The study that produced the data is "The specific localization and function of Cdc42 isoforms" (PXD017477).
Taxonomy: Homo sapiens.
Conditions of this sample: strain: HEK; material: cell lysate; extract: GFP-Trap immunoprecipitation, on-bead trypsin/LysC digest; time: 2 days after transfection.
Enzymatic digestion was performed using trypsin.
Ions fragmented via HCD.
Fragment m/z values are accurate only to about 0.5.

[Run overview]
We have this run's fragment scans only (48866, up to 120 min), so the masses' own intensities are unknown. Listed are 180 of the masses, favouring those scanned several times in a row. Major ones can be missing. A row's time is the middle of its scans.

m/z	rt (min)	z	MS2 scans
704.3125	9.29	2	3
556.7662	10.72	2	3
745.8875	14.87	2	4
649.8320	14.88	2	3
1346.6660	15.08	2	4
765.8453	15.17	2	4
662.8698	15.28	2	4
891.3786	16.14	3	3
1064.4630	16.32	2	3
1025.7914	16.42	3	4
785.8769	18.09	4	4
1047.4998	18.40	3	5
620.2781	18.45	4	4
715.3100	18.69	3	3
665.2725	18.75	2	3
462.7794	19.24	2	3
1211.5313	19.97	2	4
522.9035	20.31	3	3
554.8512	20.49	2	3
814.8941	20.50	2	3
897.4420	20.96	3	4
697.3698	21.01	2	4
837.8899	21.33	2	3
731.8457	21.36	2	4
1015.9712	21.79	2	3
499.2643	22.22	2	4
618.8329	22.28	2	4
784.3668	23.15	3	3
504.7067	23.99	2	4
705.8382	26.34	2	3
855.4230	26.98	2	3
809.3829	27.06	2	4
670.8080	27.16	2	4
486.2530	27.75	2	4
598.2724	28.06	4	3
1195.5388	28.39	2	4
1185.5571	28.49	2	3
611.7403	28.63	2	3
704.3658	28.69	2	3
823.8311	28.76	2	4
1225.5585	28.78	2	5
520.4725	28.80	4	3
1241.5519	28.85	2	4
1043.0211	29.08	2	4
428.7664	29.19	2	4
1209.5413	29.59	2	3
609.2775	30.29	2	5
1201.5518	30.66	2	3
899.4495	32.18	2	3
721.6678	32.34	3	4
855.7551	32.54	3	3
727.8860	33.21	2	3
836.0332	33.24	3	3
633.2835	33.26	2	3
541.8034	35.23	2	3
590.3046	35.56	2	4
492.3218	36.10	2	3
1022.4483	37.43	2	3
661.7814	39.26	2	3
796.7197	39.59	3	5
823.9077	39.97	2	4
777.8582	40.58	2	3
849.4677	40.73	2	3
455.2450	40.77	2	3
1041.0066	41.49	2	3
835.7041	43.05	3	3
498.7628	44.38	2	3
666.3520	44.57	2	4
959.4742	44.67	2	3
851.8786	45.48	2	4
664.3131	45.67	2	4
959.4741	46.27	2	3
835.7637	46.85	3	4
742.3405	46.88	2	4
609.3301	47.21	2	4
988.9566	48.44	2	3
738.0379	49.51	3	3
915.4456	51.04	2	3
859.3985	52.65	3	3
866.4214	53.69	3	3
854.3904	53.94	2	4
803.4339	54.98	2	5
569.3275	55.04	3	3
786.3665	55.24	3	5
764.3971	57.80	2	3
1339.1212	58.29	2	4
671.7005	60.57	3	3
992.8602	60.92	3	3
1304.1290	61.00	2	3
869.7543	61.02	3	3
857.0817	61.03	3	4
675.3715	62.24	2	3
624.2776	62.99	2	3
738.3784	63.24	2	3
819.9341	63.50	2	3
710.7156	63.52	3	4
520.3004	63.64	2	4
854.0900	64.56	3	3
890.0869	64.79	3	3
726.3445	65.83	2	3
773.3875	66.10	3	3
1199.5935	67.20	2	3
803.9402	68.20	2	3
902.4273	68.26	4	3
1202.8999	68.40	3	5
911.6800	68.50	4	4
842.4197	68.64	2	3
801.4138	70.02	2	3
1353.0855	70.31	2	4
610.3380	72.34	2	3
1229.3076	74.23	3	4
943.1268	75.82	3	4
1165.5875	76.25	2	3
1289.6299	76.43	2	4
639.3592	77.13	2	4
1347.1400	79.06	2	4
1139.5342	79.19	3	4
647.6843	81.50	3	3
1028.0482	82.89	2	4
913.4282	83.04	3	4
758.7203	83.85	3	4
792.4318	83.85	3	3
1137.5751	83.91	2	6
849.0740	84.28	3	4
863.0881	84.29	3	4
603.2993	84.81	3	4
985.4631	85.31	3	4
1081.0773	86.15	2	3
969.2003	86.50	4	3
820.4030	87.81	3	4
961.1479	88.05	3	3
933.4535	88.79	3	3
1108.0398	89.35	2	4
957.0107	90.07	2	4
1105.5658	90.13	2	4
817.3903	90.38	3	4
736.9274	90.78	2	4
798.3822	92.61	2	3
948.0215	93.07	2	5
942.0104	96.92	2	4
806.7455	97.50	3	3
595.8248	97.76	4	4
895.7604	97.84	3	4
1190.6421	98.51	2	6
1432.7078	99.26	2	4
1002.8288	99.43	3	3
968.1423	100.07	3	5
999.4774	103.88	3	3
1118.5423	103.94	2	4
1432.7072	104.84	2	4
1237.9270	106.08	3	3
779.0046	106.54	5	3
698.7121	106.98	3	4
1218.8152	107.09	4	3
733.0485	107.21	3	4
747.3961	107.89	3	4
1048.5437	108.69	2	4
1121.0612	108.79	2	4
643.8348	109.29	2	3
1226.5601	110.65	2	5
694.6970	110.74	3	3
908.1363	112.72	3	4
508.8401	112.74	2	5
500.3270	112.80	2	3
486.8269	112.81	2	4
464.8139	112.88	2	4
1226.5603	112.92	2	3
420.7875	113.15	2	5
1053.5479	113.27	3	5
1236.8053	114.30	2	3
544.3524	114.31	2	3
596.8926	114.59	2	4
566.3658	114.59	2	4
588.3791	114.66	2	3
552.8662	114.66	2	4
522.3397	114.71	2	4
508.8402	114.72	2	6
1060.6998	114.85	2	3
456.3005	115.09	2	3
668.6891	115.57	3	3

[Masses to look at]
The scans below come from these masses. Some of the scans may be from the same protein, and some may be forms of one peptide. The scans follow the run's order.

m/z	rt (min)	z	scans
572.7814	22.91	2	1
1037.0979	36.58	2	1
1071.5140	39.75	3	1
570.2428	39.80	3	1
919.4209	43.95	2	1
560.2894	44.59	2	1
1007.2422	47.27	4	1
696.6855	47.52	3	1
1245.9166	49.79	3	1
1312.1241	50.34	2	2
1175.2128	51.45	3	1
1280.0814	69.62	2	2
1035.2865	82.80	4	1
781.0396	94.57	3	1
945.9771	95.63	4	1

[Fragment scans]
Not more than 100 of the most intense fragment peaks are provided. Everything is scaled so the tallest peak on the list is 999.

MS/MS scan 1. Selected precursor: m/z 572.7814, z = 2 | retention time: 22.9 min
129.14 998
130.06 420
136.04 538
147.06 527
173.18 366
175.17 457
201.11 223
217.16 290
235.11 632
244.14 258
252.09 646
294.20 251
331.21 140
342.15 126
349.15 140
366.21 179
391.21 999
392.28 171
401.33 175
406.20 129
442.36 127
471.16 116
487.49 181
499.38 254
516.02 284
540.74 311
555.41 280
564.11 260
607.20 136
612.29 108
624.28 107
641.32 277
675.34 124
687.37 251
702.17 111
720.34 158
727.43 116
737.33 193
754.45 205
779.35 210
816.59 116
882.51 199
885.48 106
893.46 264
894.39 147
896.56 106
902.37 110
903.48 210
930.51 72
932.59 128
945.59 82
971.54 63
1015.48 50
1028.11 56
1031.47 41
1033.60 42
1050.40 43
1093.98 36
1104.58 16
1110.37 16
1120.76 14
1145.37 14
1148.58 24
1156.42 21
Candidates:
#1 NHNGSMLPFK (99%)
Protein: 1-acyl-sn-glycerol-3-phosphate acyltransferase alpha (AGPAT1, Q99943)
What each peak is:
y1-H2O: 129.14
y1: 147.06
b2-NH3: 235.11
b2: 252.09
y2: 294.20
b3-NH3: 349.15
b3: 366.21
y3: 391.21
y3 iso1: 392.28
b4-NH3: 406.20
y9 2+: 516.02
b6-NH3: 624.28
b6: 641.32
b7-NH3: 737.33
b7: 754.45
y7: 779.35
y8: 893.46
y8 iso1: 894.39

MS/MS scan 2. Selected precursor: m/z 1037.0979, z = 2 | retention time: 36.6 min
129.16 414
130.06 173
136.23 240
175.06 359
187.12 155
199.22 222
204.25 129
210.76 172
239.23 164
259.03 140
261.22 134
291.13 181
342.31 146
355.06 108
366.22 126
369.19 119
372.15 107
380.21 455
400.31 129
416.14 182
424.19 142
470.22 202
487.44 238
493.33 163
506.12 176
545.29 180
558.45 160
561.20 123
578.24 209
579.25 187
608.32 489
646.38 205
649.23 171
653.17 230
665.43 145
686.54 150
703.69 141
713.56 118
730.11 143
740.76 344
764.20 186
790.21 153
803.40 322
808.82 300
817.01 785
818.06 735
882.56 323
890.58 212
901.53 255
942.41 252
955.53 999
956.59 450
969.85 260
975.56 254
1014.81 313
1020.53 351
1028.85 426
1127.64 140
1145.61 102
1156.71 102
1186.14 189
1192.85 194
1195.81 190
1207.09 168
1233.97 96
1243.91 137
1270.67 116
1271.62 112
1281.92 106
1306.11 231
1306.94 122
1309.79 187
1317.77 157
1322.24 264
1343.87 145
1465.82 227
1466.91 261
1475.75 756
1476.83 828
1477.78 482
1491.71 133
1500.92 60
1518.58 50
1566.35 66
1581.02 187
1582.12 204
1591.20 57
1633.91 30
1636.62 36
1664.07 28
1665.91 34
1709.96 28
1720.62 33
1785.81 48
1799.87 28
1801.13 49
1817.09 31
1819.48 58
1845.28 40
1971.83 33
Candidates:
#1 LEHIDGVNLTVPVKAPSRK (99%)
Protein: Mitochondrial mRNA pseudouridine synthase RPUSD3 (RPUSD3, Q6P087)
What each peak is:
y1-H2O: 129.16
y3-H2O: 372.15
b3: 380.21
y4-NH3: 470.22
y4: 487.44
b4: 493.33
y5: 558.45
b5: 608.32
b6: 665.43
y6: 686.54
b7: 764.20
y8: 882.56
y11: 1195.81
b12-H2O: 1270.67
b12-H2O iso1: 1271.62
y12: 1309.79
y14: 1465.82
y14 iso1: 1466.91
y15: 1581.02
y15 iso1: 1582.12
b16-H2O: 1665.91

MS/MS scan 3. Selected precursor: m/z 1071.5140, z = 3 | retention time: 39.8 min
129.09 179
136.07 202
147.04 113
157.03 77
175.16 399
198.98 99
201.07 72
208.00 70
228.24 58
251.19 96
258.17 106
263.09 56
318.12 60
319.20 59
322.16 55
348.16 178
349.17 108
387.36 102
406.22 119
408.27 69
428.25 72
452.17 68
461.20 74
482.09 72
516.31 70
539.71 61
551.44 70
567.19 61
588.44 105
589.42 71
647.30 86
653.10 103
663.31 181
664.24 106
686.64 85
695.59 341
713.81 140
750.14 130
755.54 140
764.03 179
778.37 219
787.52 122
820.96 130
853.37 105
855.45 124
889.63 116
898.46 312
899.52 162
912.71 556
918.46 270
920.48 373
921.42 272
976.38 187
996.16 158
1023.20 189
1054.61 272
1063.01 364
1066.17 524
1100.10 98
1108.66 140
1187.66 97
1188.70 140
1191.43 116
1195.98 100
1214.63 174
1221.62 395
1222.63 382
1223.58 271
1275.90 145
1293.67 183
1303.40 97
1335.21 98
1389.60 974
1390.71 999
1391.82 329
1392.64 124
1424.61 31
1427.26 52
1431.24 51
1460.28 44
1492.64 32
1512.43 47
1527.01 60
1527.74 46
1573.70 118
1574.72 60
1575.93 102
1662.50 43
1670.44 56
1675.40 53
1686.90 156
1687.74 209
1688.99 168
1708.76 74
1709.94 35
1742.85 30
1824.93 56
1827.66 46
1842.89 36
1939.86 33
Candidates:
#1 ALYLQQRPEDETELHPTLNADDQECKR (90%)
Protein: Serine-protein kinase ATM (ATM, Q13315)
What each peak is:
immonium Y: 136.07
y1: 175.16
b3: 348.16
y3: 406.22
b4: 461.20
y9 2+: 539.71
y5: 663.31
y12 2+: 695.59
y13 2+: 764.03
y6: 778.37
b13 2+: 787.52
b7-H2O: 855.45
b15 2+: 912.71
y23 3+: 918.46
y10: 1191.43
b10: 1214.63
b22 2+: 1275.90
y12: 1389.60
y12 iso1: 1390.71
b13: 1573.70
b13 iso1: 1574.72
b14: 1686.90

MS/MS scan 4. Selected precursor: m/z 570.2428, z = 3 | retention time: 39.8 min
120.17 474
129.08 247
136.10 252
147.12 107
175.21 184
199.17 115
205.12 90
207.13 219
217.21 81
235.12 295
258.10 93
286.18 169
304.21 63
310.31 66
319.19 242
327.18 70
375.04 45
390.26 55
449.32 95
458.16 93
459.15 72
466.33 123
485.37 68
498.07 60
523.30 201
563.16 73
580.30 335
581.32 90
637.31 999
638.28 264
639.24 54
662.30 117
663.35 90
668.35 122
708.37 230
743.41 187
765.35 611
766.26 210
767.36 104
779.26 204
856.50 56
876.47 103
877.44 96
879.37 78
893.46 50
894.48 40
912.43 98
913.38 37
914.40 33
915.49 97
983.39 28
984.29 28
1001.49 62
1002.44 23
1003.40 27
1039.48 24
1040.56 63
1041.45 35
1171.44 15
Candidates:
#1 FSSCGGGGGSFGAGGGFGSR (90%)
Protein: Keratin, type II cytoskeletal 1 (KRT1, P04264) (or a close relative), a common contaminant
What each peak is:
immonium F: 120.17
y1: 175.21
a2: 207.13
b2-H2O: 217.21
b2: 235.12
b3-H2O: 304.21
y3: 319.19
b8 2+: 327.18
b10-H2O 2+: 390.26
y4-NH3: 449.32
y4: 466.33
y5: 523.30
y6: 580.30
y6 iso1: 581.32
y7: 637.31
y7 iso1: 638.28
y8: 708.37
y9: 765.35
y9 iso1: 766.26
b10-H2O: 779.26
y10: 912.43
y10 iso1: 913.38
b12-H2O: 983.39
b12: 1001.49
b12 iso1: 1002.44
y12-NH3: 1039.48

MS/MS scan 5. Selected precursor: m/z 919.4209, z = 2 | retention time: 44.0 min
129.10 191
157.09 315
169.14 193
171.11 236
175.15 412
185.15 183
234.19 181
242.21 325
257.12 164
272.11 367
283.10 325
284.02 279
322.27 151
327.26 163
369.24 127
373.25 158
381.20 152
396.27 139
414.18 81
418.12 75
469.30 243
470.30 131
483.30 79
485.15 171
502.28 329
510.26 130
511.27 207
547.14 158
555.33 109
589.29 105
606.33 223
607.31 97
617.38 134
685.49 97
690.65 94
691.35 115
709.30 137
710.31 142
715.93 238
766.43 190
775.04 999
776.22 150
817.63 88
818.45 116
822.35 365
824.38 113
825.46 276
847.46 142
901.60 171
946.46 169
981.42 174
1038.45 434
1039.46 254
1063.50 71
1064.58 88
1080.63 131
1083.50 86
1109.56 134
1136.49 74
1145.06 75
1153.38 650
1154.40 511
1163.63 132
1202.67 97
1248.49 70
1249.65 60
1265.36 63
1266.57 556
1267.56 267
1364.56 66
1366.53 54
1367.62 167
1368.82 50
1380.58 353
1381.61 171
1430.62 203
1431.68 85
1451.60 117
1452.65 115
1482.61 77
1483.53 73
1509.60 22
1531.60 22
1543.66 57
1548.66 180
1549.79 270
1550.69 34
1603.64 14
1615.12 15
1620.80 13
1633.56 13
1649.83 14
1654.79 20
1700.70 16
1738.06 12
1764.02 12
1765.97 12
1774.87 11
Candidates:
#1 STTPANLDSESEHFFR (99%)
Protein: Serine-protein kinase ATM (ATM, Q13315)
What each peak is:
y1-H2O: 157.09
b2-H2O: 171.11
y1: 175.15
b3-H2O: 272.11
y2: 322.27
b4-H2O: 369.24
y3: 469.30
b6-NH3: 555.33
y4-NH3: 589.29
y4: 606.33
y4 iso1: 607.31
b13 2+ or b7: 685.49
y13 2+: 775.04
y6: 822.35
y14 2+: 825.46
y8: 1038.45
y8 iso1: 1039.46
y9-NH3: 1136.49
y9: 1153.38
y9 iso1: 1154.40
y10-H2O: 1248.49
y10-H2O iso1: 1249.65
y10: 1266.57
y10 iso1: 1267.56
y11: 1380.58
y11 iso1: 1381.61
y12: 1451.60
y12 iso1: 1452.65
y13-NH3: 1531.60
y13: 1548.66

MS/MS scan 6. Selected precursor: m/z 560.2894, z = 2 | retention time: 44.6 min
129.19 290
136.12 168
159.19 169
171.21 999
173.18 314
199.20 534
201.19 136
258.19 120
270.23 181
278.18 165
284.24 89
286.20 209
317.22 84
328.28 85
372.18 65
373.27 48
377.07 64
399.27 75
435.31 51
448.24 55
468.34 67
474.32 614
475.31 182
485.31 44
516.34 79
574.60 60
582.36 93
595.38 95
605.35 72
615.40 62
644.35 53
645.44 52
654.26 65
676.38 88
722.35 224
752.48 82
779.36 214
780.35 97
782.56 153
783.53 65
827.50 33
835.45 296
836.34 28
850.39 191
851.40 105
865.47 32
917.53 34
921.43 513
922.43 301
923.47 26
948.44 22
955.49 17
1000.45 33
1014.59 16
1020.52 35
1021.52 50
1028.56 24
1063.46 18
Candidates:
#1 VVAACAMPVMK (90%)
Protein: NADH-ubiquinone oxidoreductase 75 kDa subunit, mitochondrial (NDUFS1, P28331)
What each peak is:
y1-H2O: 129.19
a2: 171.21
b2: 199.20
b3: 270.23
y2: 278.18
y4: 474.32
y4 iso1: 475.31
y5: 605.35
y6: 676.38
y7: 779.36
y7 iso1: 780.35
y8: 850.39
y8 iso1: 851.40
y9: 921.43
y9 iso1: 922.43
b10-H2O: 955.49
y10: 1020.52

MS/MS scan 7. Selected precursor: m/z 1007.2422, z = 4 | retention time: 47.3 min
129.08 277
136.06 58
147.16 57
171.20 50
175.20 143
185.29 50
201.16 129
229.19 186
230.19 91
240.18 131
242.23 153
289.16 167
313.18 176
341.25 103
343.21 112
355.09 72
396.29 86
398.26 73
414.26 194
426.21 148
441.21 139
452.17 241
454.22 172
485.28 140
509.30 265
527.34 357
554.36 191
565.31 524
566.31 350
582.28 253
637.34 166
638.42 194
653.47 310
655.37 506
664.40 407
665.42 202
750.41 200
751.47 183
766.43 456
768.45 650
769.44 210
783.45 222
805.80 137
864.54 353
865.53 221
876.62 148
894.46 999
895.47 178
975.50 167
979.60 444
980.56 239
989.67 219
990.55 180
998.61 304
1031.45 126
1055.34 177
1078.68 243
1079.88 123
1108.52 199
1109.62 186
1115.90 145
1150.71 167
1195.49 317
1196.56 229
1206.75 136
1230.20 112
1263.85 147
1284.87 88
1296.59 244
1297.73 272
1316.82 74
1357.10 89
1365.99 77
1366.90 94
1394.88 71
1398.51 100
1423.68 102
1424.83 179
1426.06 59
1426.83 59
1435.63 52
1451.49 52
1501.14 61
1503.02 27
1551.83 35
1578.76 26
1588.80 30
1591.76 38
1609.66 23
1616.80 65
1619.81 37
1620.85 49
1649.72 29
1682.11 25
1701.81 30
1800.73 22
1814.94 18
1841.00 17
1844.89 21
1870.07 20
Candidates:
#1 VEATKNETSAPFKERPTPSLNNNCTTSEDSLVLYNR (90%)
Protein: Bifunctional glutamate/proline--tRNA ligase (EPRS1, P07814)
What each peak is:
immonium Y: 136.06
y1: 175.20
a2 or b4 2+: 201.16
b2: 229.19
y2: 289.16
y3: 452.17
y4: 565.31
b12 2+: 638.42
y5: 664.40
y5 iso1: 665.42
y7: 864.54
y7 iso1: 865.53
y8: 979.60
y8 iso1: 980.56
b10: 1031.45
y9: 1108.52
y10: 1195.49
y10 iso1: 1196.56
b22 2+: 1206.75
b23 2+: 1263.85
b35 3+: 1284.87
y11: 1296.59
b25 2+: 1365.99
b31 2+: 1682.11

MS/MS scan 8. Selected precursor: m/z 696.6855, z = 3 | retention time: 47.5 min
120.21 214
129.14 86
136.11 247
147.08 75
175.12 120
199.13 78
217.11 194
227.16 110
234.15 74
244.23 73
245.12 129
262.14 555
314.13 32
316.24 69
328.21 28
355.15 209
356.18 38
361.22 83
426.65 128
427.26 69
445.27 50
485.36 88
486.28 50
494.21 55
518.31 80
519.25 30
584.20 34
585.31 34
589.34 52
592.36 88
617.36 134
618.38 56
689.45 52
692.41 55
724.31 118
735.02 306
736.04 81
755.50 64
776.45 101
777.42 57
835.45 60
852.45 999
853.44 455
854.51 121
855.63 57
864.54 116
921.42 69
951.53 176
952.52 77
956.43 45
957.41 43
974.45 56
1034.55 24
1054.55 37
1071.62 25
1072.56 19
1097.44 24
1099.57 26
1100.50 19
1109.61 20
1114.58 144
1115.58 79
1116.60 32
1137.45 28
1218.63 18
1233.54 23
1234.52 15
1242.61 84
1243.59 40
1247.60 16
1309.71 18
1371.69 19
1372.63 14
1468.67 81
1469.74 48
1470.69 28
Candidates:
#1 FNVTGTPEQYVPYSTTRK (99%)
Protein: NADH dehydrogenase [ubiquinone] 1 alpha subcomplex subunit 12 (NDUFA12, Q9UI09)
What each peak is:
immonium F: 120.21
y1-H2O: 129.14
immonium Y: 136.11
y1: 147.08
a2: 234.15
b2-NH3: 245.12
b2: 262.14
b3: 361.22
y7 2+: 426.65
b4-NH3: 445.27
y5: 592.36
y12 2+: 735.02
y6: 755.50
y13-H2O 2+: 776.45
y7-NH3: 835.45
y7: 852.45
y7 iso1: 853.44
y15 2+: 864.54
y8: 951.53
y8 iso1: 952.52
b9-H2O: 956.43
b9: 974.45
y9: 1114.58
y9 iso1: 1115.58
b10: 1137.45
b11-H2O: 1218.63
y10: 1242.61
y10 iso1: 1243.59
y11: 1371.69
y11 iso1: 1372.63
y12: 1468.67
y12 iso1: 1469.74

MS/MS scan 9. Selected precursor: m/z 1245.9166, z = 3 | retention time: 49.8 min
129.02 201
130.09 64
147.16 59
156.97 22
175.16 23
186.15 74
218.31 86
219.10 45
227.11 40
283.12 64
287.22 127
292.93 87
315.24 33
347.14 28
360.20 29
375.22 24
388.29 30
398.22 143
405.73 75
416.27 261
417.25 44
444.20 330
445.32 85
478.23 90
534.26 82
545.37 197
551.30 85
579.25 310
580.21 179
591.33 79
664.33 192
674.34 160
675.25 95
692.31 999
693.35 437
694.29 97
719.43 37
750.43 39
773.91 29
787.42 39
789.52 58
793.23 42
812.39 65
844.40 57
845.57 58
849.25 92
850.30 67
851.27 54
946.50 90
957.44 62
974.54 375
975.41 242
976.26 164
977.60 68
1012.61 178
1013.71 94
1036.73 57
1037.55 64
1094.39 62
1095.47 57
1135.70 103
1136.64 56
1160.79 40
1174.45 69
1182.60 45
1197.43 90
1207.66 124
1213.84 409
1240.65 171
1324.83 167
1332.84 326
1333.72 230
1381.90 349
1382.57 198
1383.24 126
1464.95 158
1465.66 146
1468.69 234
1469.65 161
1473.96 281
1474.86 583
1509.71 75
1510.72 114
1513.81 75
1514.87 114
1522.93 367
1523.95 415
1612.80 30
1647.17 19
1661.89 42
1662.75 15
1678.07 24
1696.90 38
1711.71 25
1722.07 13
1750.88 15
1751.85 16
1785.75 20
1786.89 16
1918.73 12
Candidates:
#1 TGKEYIPGQPPLSQSSDSS[Phospho]PTRNSEPAGLETPEAK (50%)
#2 TGKEYIPGQPPLSQSSDS[Phospho]SPTRNSEPAGLETPEAK (20%)
#3 TGKEYIPGQPPLSQS[Phospho]SDSSPTRNSEPAGLETPEAK (10%)
#4 TGKEYIPGQPPLS[Phospho]QSSDSSPTRNSEPAGLETPEAK (10%)
The peaks do not settle the modification site.
Protein: Bifunctional glutamate/proline--tRNA ligase (EPRS1, P07814)
What each peak is under the best match:
y1: 147.16
y2: 218.31
b3: 287.22
y3: 347.14
a4: 388.29
b4-H2O: 398.22
b4: 416.27
b4 iso1: 417.25
y4: 444.20
y4 iso1: 445.32
y5: 545.37
a5: 551.30
b5: 579.25
a6: 664.33
y6: 674.34
b6: 692.31
b6 iso1: 693.35
y7: 787.42
b7: 789.52
y8: 844.40
y16 2+: 849.25
a9: 946.50
b9-NH3: 957.44
b9: 974.54
b9 iso1: 975.41
y10: 1012.61
y10 iso1: 1013.71
y22-H3PO4 2+: 1135.70
b34 3+ or b22 2+: 1197.43
y26-H3PO4 2+ or y25 2+: 1332.84
y26 2+: 1381.90
y28-NH3 2+ or y28-H2O 2+: 1465.66
y29-H3PO4 2+ or y28 2+: 1473.96
y29-H2O 2+: 1513.81
y29 2+: 1522.93
y16: 1696.90

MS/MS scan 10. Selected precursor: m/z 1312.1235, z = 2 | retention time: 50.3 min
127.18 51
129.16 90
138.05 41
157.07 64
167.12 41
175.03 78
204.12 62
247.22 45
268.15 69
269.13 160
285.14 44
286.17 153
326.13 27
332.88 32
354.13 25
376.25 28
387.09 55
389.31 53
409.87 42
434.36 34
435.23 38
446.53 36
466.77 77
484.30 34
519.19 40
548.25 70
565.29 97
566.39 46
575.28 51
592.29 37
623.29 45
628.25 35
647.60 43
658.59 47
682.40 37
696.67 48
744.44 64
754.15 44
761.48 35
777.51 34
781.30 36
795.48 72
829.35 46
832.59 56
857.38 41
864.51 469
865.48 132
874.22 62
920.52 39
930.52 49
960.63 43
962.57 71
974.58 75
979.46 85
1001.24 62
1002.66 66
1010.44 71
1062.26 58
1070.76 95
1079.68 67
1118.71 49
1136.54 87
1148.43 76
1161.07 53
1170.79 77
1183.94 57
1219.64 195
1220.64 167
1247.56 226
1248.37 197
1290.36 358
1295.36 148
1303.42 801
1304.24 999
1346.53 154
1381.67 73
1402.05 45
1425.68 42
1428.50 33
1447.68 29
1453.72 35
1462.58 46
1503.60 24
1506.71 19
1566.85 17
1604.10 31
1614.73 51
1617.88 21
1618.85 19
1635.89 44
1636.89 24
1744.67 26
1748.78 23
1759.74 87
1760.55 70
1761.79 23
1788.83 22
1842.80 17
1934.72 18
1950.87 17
Relative to scan 7, the neutral mass is about 1402.71 Da lighter. Recurring here: scan 7's y1, y4, y7 and y8.
Candidates:
#1 ERPTPSLNNNCTTSEDSLVLYNR (90%)
Protein: Bifunctional glutamate/proline--tRNA ligase (EPRS1, P07814)
What each peak is:
y1-H2O: 157.07
y1: 175.03
b2-H2O: 268.15
b2-NH3: 269.13
b2: 286.17
y3-NH3: 435.23
b4: 484.30
y4-NH3: 548.25
y4: 565.29
y4 iso1: 566.39
y6: 777.51
b7: 781.30
y7: 864.51
y7 iso1: 865.48
y8-NH3: 962.57
y8: 979.46
y19 2+: 1070.76
y22 2+: 1247.56
precursor-H2O 2+: 1303.42
b13: 1428.50
y14: 1614.73
b16: 1759.74
b16 iso1: 1760.55
y16: 1842.80

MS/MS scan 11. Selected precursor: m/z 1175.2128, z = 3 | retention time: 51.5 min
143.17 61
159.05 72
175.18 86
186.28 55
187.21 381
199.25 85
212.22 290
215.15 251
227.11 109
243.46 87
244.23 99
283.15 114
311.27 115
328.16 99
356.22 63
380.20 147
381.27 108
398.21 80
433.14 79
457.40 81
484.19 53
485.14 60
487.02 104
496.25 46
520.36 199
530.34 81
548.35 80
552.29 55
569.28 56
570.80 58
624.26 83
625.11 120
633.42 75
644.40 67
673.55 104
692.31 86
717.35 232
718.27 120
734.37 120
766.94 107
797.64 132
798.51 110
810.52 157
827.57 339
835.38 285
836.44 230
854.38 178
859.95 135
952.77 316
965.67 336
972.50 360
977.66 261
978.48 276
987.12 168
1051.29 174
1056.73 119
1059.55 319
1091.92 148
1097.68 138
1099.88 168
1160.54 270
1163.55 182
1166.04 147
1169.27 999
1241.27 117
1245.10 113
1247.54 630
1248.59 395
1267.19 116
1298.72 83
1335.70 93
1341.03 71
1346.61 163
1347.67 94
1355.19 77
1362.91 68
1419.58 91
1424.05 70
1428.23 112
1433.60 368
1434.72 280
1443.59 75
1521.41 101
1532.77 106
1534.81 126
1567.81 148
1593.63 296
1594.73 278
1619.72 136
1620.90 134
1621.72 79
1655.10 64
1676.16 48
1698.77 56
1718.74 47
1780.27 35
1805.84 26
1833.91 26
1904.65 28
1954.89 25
Candidates:
#1 TLLEGEESRMSGECAPN[+0.9840]VSVSVSTSHTTISGGGSR (85%)
Protein: Keratin, type II cytoskeletal 1 (KRT1, P04264) (or a close relative), a common contaminant
What each peak is:
y1: 175.18
a2: 187.21
b2: 215.15
b3: 328.16
y5: 433.14
b5-H2O: 496.25
y6: 520.36
y11 2+: 530.34
y13 2+: 624.26
y7: 633.42
y20 3+: 644.40
y8-NH3 or y15 2+: 717.35
y8: 734.37
y16 2+: 766.94
b15 2+: 797.64
y17 2+: 810.52
y9: 835.38
y18 2+: 859.95
b18 2+: 952.77
y20 2+: 965.67
y10: 972.50
y11: 1059.55
y12: 1160.54
precursor-H2O 3+: 1169.27
y13: 1247.54
y13 iso1: 1248.59
y14: 1346.61
y14 iso1: 1347.67
b13: 1419.58
y15: 1433.60
y15 iso1: 1434.72
y16: 1532.77
b15: 1593.63
b15 iso1: 1594.73
y17: 1619.72
y17 iso1: 1620.90
y33 2+: 1655.10
y18: 1718.74
b17: 1805.84
y19: 1833.91

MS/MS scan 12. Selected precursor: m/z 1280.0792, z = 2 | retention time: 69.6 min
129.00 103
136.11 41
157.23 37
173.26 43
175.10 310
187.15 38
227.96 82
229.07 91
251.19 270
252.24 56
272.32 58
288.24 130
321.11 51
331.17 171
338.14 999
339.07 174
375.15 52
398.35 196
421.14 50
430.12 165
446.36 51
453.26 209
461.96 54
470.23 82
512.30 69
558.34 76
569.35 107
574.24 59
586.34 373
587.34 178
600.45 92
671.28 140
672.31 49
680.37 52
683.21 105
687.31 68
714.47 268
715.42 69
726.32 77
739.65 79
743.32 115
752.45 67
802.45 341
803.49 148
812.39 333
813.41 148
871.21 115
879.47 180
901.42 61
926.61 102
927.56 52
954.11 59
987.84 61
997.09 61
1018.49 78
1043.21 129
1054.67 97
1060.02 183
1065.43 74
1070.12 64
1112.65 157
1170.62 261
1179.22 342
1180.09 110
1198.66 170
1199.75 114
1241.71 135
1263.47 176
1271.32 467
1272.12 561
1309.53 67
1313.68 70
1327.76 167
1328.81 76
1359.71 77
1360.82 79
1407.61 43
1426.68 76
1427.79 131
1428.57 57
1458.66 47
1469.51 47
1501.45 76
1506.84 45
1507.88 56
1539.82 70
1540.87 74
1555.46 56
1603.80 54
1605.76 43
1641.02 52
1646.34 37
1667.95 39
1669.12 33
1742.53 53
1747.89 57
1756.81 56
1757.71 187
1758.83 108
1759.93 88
Candidates:
#1 SDQSRLDSELKNMQDMVEDYR (99%)
Protein: Keratin, type II cytoskeletal 1 (KRT1, P04264) (or a close relative), a common contaminant
What each peak is:
immonium Y: 136.11
y1 or a2: 175.10
y2-NH3: 321.11
b3: 331.17
y2: 338.14
y3: 453.26
b5: 574.24
b7: 802.45
b7 iso1: 803.49
y6: 812.39
y6 iso1: 813.41
y14 2+: 879.47
b9: 1018.49
y19 2+: 1179.22
b11-H2O: 1241.71
precursor-H2O 2+: 1271.32
b15: 1747.89
y14: 1757.71
y14 iso1: 1758.83

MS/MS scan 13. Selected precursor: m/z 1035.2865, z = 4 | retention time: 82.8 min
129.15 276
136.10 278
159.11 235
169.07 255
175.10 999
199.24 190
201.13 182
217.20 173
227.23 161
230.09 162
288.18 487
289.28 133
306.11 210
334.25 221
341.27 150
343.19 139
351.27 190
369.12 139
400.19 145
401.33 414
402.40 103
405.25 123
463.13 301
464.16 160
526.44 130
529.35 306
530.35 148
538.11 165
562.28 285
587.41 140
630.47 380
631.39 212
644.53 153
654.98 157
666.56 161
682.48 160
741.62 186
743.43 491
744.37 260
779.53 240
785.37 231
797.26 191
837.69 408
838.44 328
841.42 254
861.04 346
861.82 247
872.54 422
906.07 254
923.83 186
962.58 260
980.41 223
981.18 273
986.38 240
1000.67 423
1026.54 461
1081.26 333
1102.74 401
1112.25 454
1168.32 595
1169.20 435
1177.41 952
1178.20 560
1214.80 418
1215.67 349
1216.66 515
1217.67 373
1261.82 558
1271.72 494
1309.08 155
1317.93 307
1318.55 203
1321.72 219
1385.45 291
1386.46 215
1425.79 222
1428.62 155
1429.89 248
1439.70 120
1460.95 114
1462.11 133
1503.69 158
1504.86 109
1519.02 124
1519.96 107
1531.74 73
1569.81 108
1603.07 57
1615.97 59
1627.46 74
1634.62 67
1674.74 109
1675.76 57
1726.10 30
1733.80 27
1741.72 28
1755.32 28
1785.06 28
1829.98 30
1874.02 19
Candidates:
#1 TLHREPPAGDQEGTALHLQTSLPALSEADTQELTQILR at M+1 (95%)
Protein: Synaptosomal-associated protein 47 (SNAP47, Q5SQN1)
What each peak is:
y1: 175.10
y3 2+: 201.13
y2: 288.18
b3-H2O: 334.25
y3: 401.33
y3 iso1: 402.40
y4: 529.35
b10 2+: 538.11
y5: 630.47
y11 2+: 644.53
b12 2+: 666.56
y6: 743.43
y6 iso1: 744.37
b22 3+: 785.37
b16 2+: 837.69
b24 3+: 841.42
y7: 872.54
b17 2+: 906.07
b18 2+: 962.58
y8: 1000.67
b19 2+: 1026.54
b22 2+: 1177.41
y10: 1216.66
y10 iso1: 1217.67
b25 2+: 1317.93
b37 3+: 1321.72
b27 2+: 1425.79
y13: 1503.69
y13 iso1: 1504.86
b29 2+: 1519.02
y33-H2O 2+: 1741.72
y16: 1785.06

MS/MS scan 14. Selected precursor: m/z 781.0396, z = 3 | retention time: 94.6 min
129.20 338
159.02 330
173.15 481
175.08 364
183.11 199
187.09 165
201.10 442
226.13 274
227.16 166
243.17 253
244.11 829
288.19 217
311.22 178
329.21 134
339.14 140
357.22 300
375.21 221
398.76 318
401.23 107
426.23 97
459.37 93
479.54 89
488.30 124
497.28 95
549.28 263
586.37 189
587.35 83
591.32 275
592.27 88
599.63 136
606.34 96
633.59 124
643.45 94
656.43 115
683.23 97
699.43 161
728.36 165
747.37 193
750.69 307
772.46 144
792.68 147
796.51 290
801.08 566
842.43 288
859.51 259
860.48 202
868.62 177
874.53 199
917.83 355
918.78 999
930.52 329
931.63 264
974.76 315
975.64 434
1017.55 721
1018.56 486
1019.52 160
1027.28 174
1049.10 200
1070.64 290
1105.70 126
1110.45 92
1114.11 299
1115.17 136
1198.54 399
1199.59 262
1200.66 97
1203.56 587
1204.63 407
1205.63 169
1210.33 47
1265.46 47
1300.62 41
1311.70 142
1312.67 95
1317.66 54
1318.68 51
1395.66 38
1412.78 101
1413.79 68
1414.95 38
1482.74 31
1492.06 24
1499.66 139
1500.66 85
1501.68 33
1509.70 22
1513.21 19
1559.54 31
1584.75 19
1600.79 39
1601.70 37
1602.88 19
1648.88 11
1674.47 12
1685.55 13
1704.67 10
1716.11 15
Candidates:
#1 LSSCDSFTSTINELNHCLSLR at M+1 (90%)
Protein: Bifunctional glutamate/proline--tRNA ligase (EPRS1, P07814)
What each peak is:
a2: 173.15
y1: 175.08
b2-H2O: 183.11
b2: 201.10
y2: 288.19
y3-H2O: 357.22
y3: 375.21
y4: 488.30
y5: 591.32
y5 iso1: 592.27
y10 2+: 599.63
y11 2+: 656.43
y6: 728.36
y13 2+: 750.69
y14 2+: 801.08
y7: 842.43
y15 2+: 874.53
y16 2+ or b17-H2O 2+: 917.83
y17 2+: 975.64
y18 2+ or b19 2+: 1027.28
y19 2+: 1070.64
y20 2+: 1114.11
y10: 1198.54
y10 iso1: 1199.59
y11: 1311.70
y11 iso1: 1312.67
y12-NH3: 1395.66
y12: 1412.78
y12 iso1: 1413.79
y13-NH3: 1482.74
y13: 1499.66
y13 iso1: 1500.66
y14: 1600.79
y14 iso1: 1601.70

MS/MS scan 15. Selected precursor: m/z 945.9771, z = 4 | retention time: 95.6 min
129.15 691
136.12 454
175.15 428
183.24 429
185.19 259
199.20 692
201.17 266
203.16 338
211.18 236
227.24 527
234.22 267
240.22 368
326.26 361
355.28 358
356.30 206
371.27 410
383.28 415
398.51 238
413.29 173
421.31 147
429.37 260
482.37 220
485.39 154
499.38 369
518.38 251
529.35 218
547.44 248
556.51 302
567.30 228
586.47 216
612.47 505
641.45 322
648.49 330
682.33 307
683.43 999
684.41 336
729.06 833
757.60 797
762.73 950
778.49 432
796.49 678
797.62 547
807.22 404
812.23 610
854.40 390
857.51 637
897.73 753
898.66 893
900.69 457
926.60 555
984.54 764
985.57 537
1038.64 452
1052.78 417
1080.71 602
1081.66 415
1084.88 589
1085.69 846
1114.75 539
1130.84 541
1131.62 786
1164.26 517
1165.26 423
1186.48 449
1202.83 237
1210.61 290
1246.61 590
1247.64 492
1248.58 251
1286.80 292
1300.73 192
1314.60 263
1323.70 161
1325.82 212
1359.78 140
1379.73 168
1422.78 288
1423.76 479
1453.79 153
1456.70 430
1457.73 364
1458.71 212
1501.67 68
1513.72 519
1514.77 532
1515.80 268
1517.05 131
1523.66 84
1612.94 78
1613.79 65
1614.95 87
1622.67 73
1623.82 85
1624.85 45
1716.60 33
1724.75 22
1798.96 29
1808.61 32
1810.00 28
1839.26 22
Candidates:
#1 MAINHTGEKEVLEAVGSCLGEVGPIDFSTIAIQHSK (90%)
Protein: Serine-protein kinase ATM (ATM, Q13315)
What each peak is:
y1-H2O: 129.15
a2: 175.15
b2: 203.16
y2: 234.22
y3: 371.27
b4-NH3: 413.29
y4: 499.38
b10-H2O 2+: 547.44
b10 2+: 556.51
b5: 567.30
y5: 612.47
y6: 683.43
y6 iso1: 684.41
y13 2+: 729.06
y14 2+: 757.60
y7: 796.49
b8: 854.40
y9: 984.54
y9 iso1: 985.57
y30 3+: 1038.64
b21 2+: 1084.88
y10: 1131.62
b24-H2O 2+: 1202.83
b11: 1210.61
y11: 1246.61
y11 iso1: 1247.64
b12: 1323.70
b26 2+: 1325.82
y12: 1359.78
y13: 1456.70
y13 iso1: 1457.73
y14: 1513.72
y14 iso1: 1514.77
b14: 1523.66
y15: 1612.94
y15 iso1: 1613.79
b15: 1622.67
b15 iso1: 1623.82
y17: 1798.96

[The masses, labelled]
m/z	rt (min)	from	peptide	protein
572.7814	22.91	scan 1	NHNGSMLPFK	AGPAT1
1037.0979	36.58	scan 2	LEHIDGVNLTVPVKAPSRK	RPUSD3
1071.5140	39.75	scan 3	ALYLQQRPEDETELHPTLNADDQECKR	ATM
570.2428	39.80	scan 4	FSSCGGGGGSFGAGGGFGSR	KRT1 (or a close relative), a contaminant
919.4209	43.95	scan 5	STTPANLDSESEHFFR	ATM
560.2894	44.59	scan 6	VVAACAMPVMK	NDUFS1
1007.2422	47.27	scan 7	VEATKNETSAPFKERPTPSLNNNCTTSEDSLVLYNR	EPRS1
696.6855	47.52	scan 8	FNVTGTPEQYVPYSTTRK	NDUFA12
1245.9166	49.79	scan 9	TGKEYIPGQPPLSQSSDSS[Phospho]PTRNSEPAGLETPEAK (site uncertain)	EPRS1
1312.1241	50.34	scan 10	ERPTPSLNNNCTTSEDSLVLYNR	EPRS1
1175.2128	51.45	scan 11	TLLEGEESRMSGECAPN[+0.9840]VSVSVSTSHTTISGGGSR	KRT1 (or a close relative), a contaminant
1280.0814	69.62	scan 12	SDQSRLDSELKNMQDMVEDYR	KRT1 (or a close relative), a contaminant
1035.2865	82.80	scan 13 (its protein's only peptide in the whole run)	TLHREPPAGDQEGTALHLQTSLPALSEADTQELTQILR at M+1	SNAP47 (rests on one peptide)
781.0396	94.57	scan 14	LSSCDSFTSTINELNHCLSLR at M+1	EPRS1
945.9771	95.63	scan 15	MAINHTGEKEVLEAVGSCLGEVGPIDFSTIAIQHSK	ATM

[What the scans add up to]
- Scans 3, 5 and 15: 3 peptides of Serine-protein kinase ATM (ATM, Q13315). These scans cover residues 1657-1692, 1883-1898 and 2967-2993 of its 3056 residues.
- Scans 4, 11 and 12: 3 peptides of Keratin, type II cytoskeletal 1 (KRT1, P04264), a common contaminant. These scans cover residues 46-65, 247-267 and 484-518 of its 644 residues.
- Scans 7, 9, 10 and 14: 4 peptides of Bifunctional glutamate/proline--tRNA ligase (EPRS1, P07814). These scans cover residues 89-109, 721-756 and 868-902 of its 1512 residues.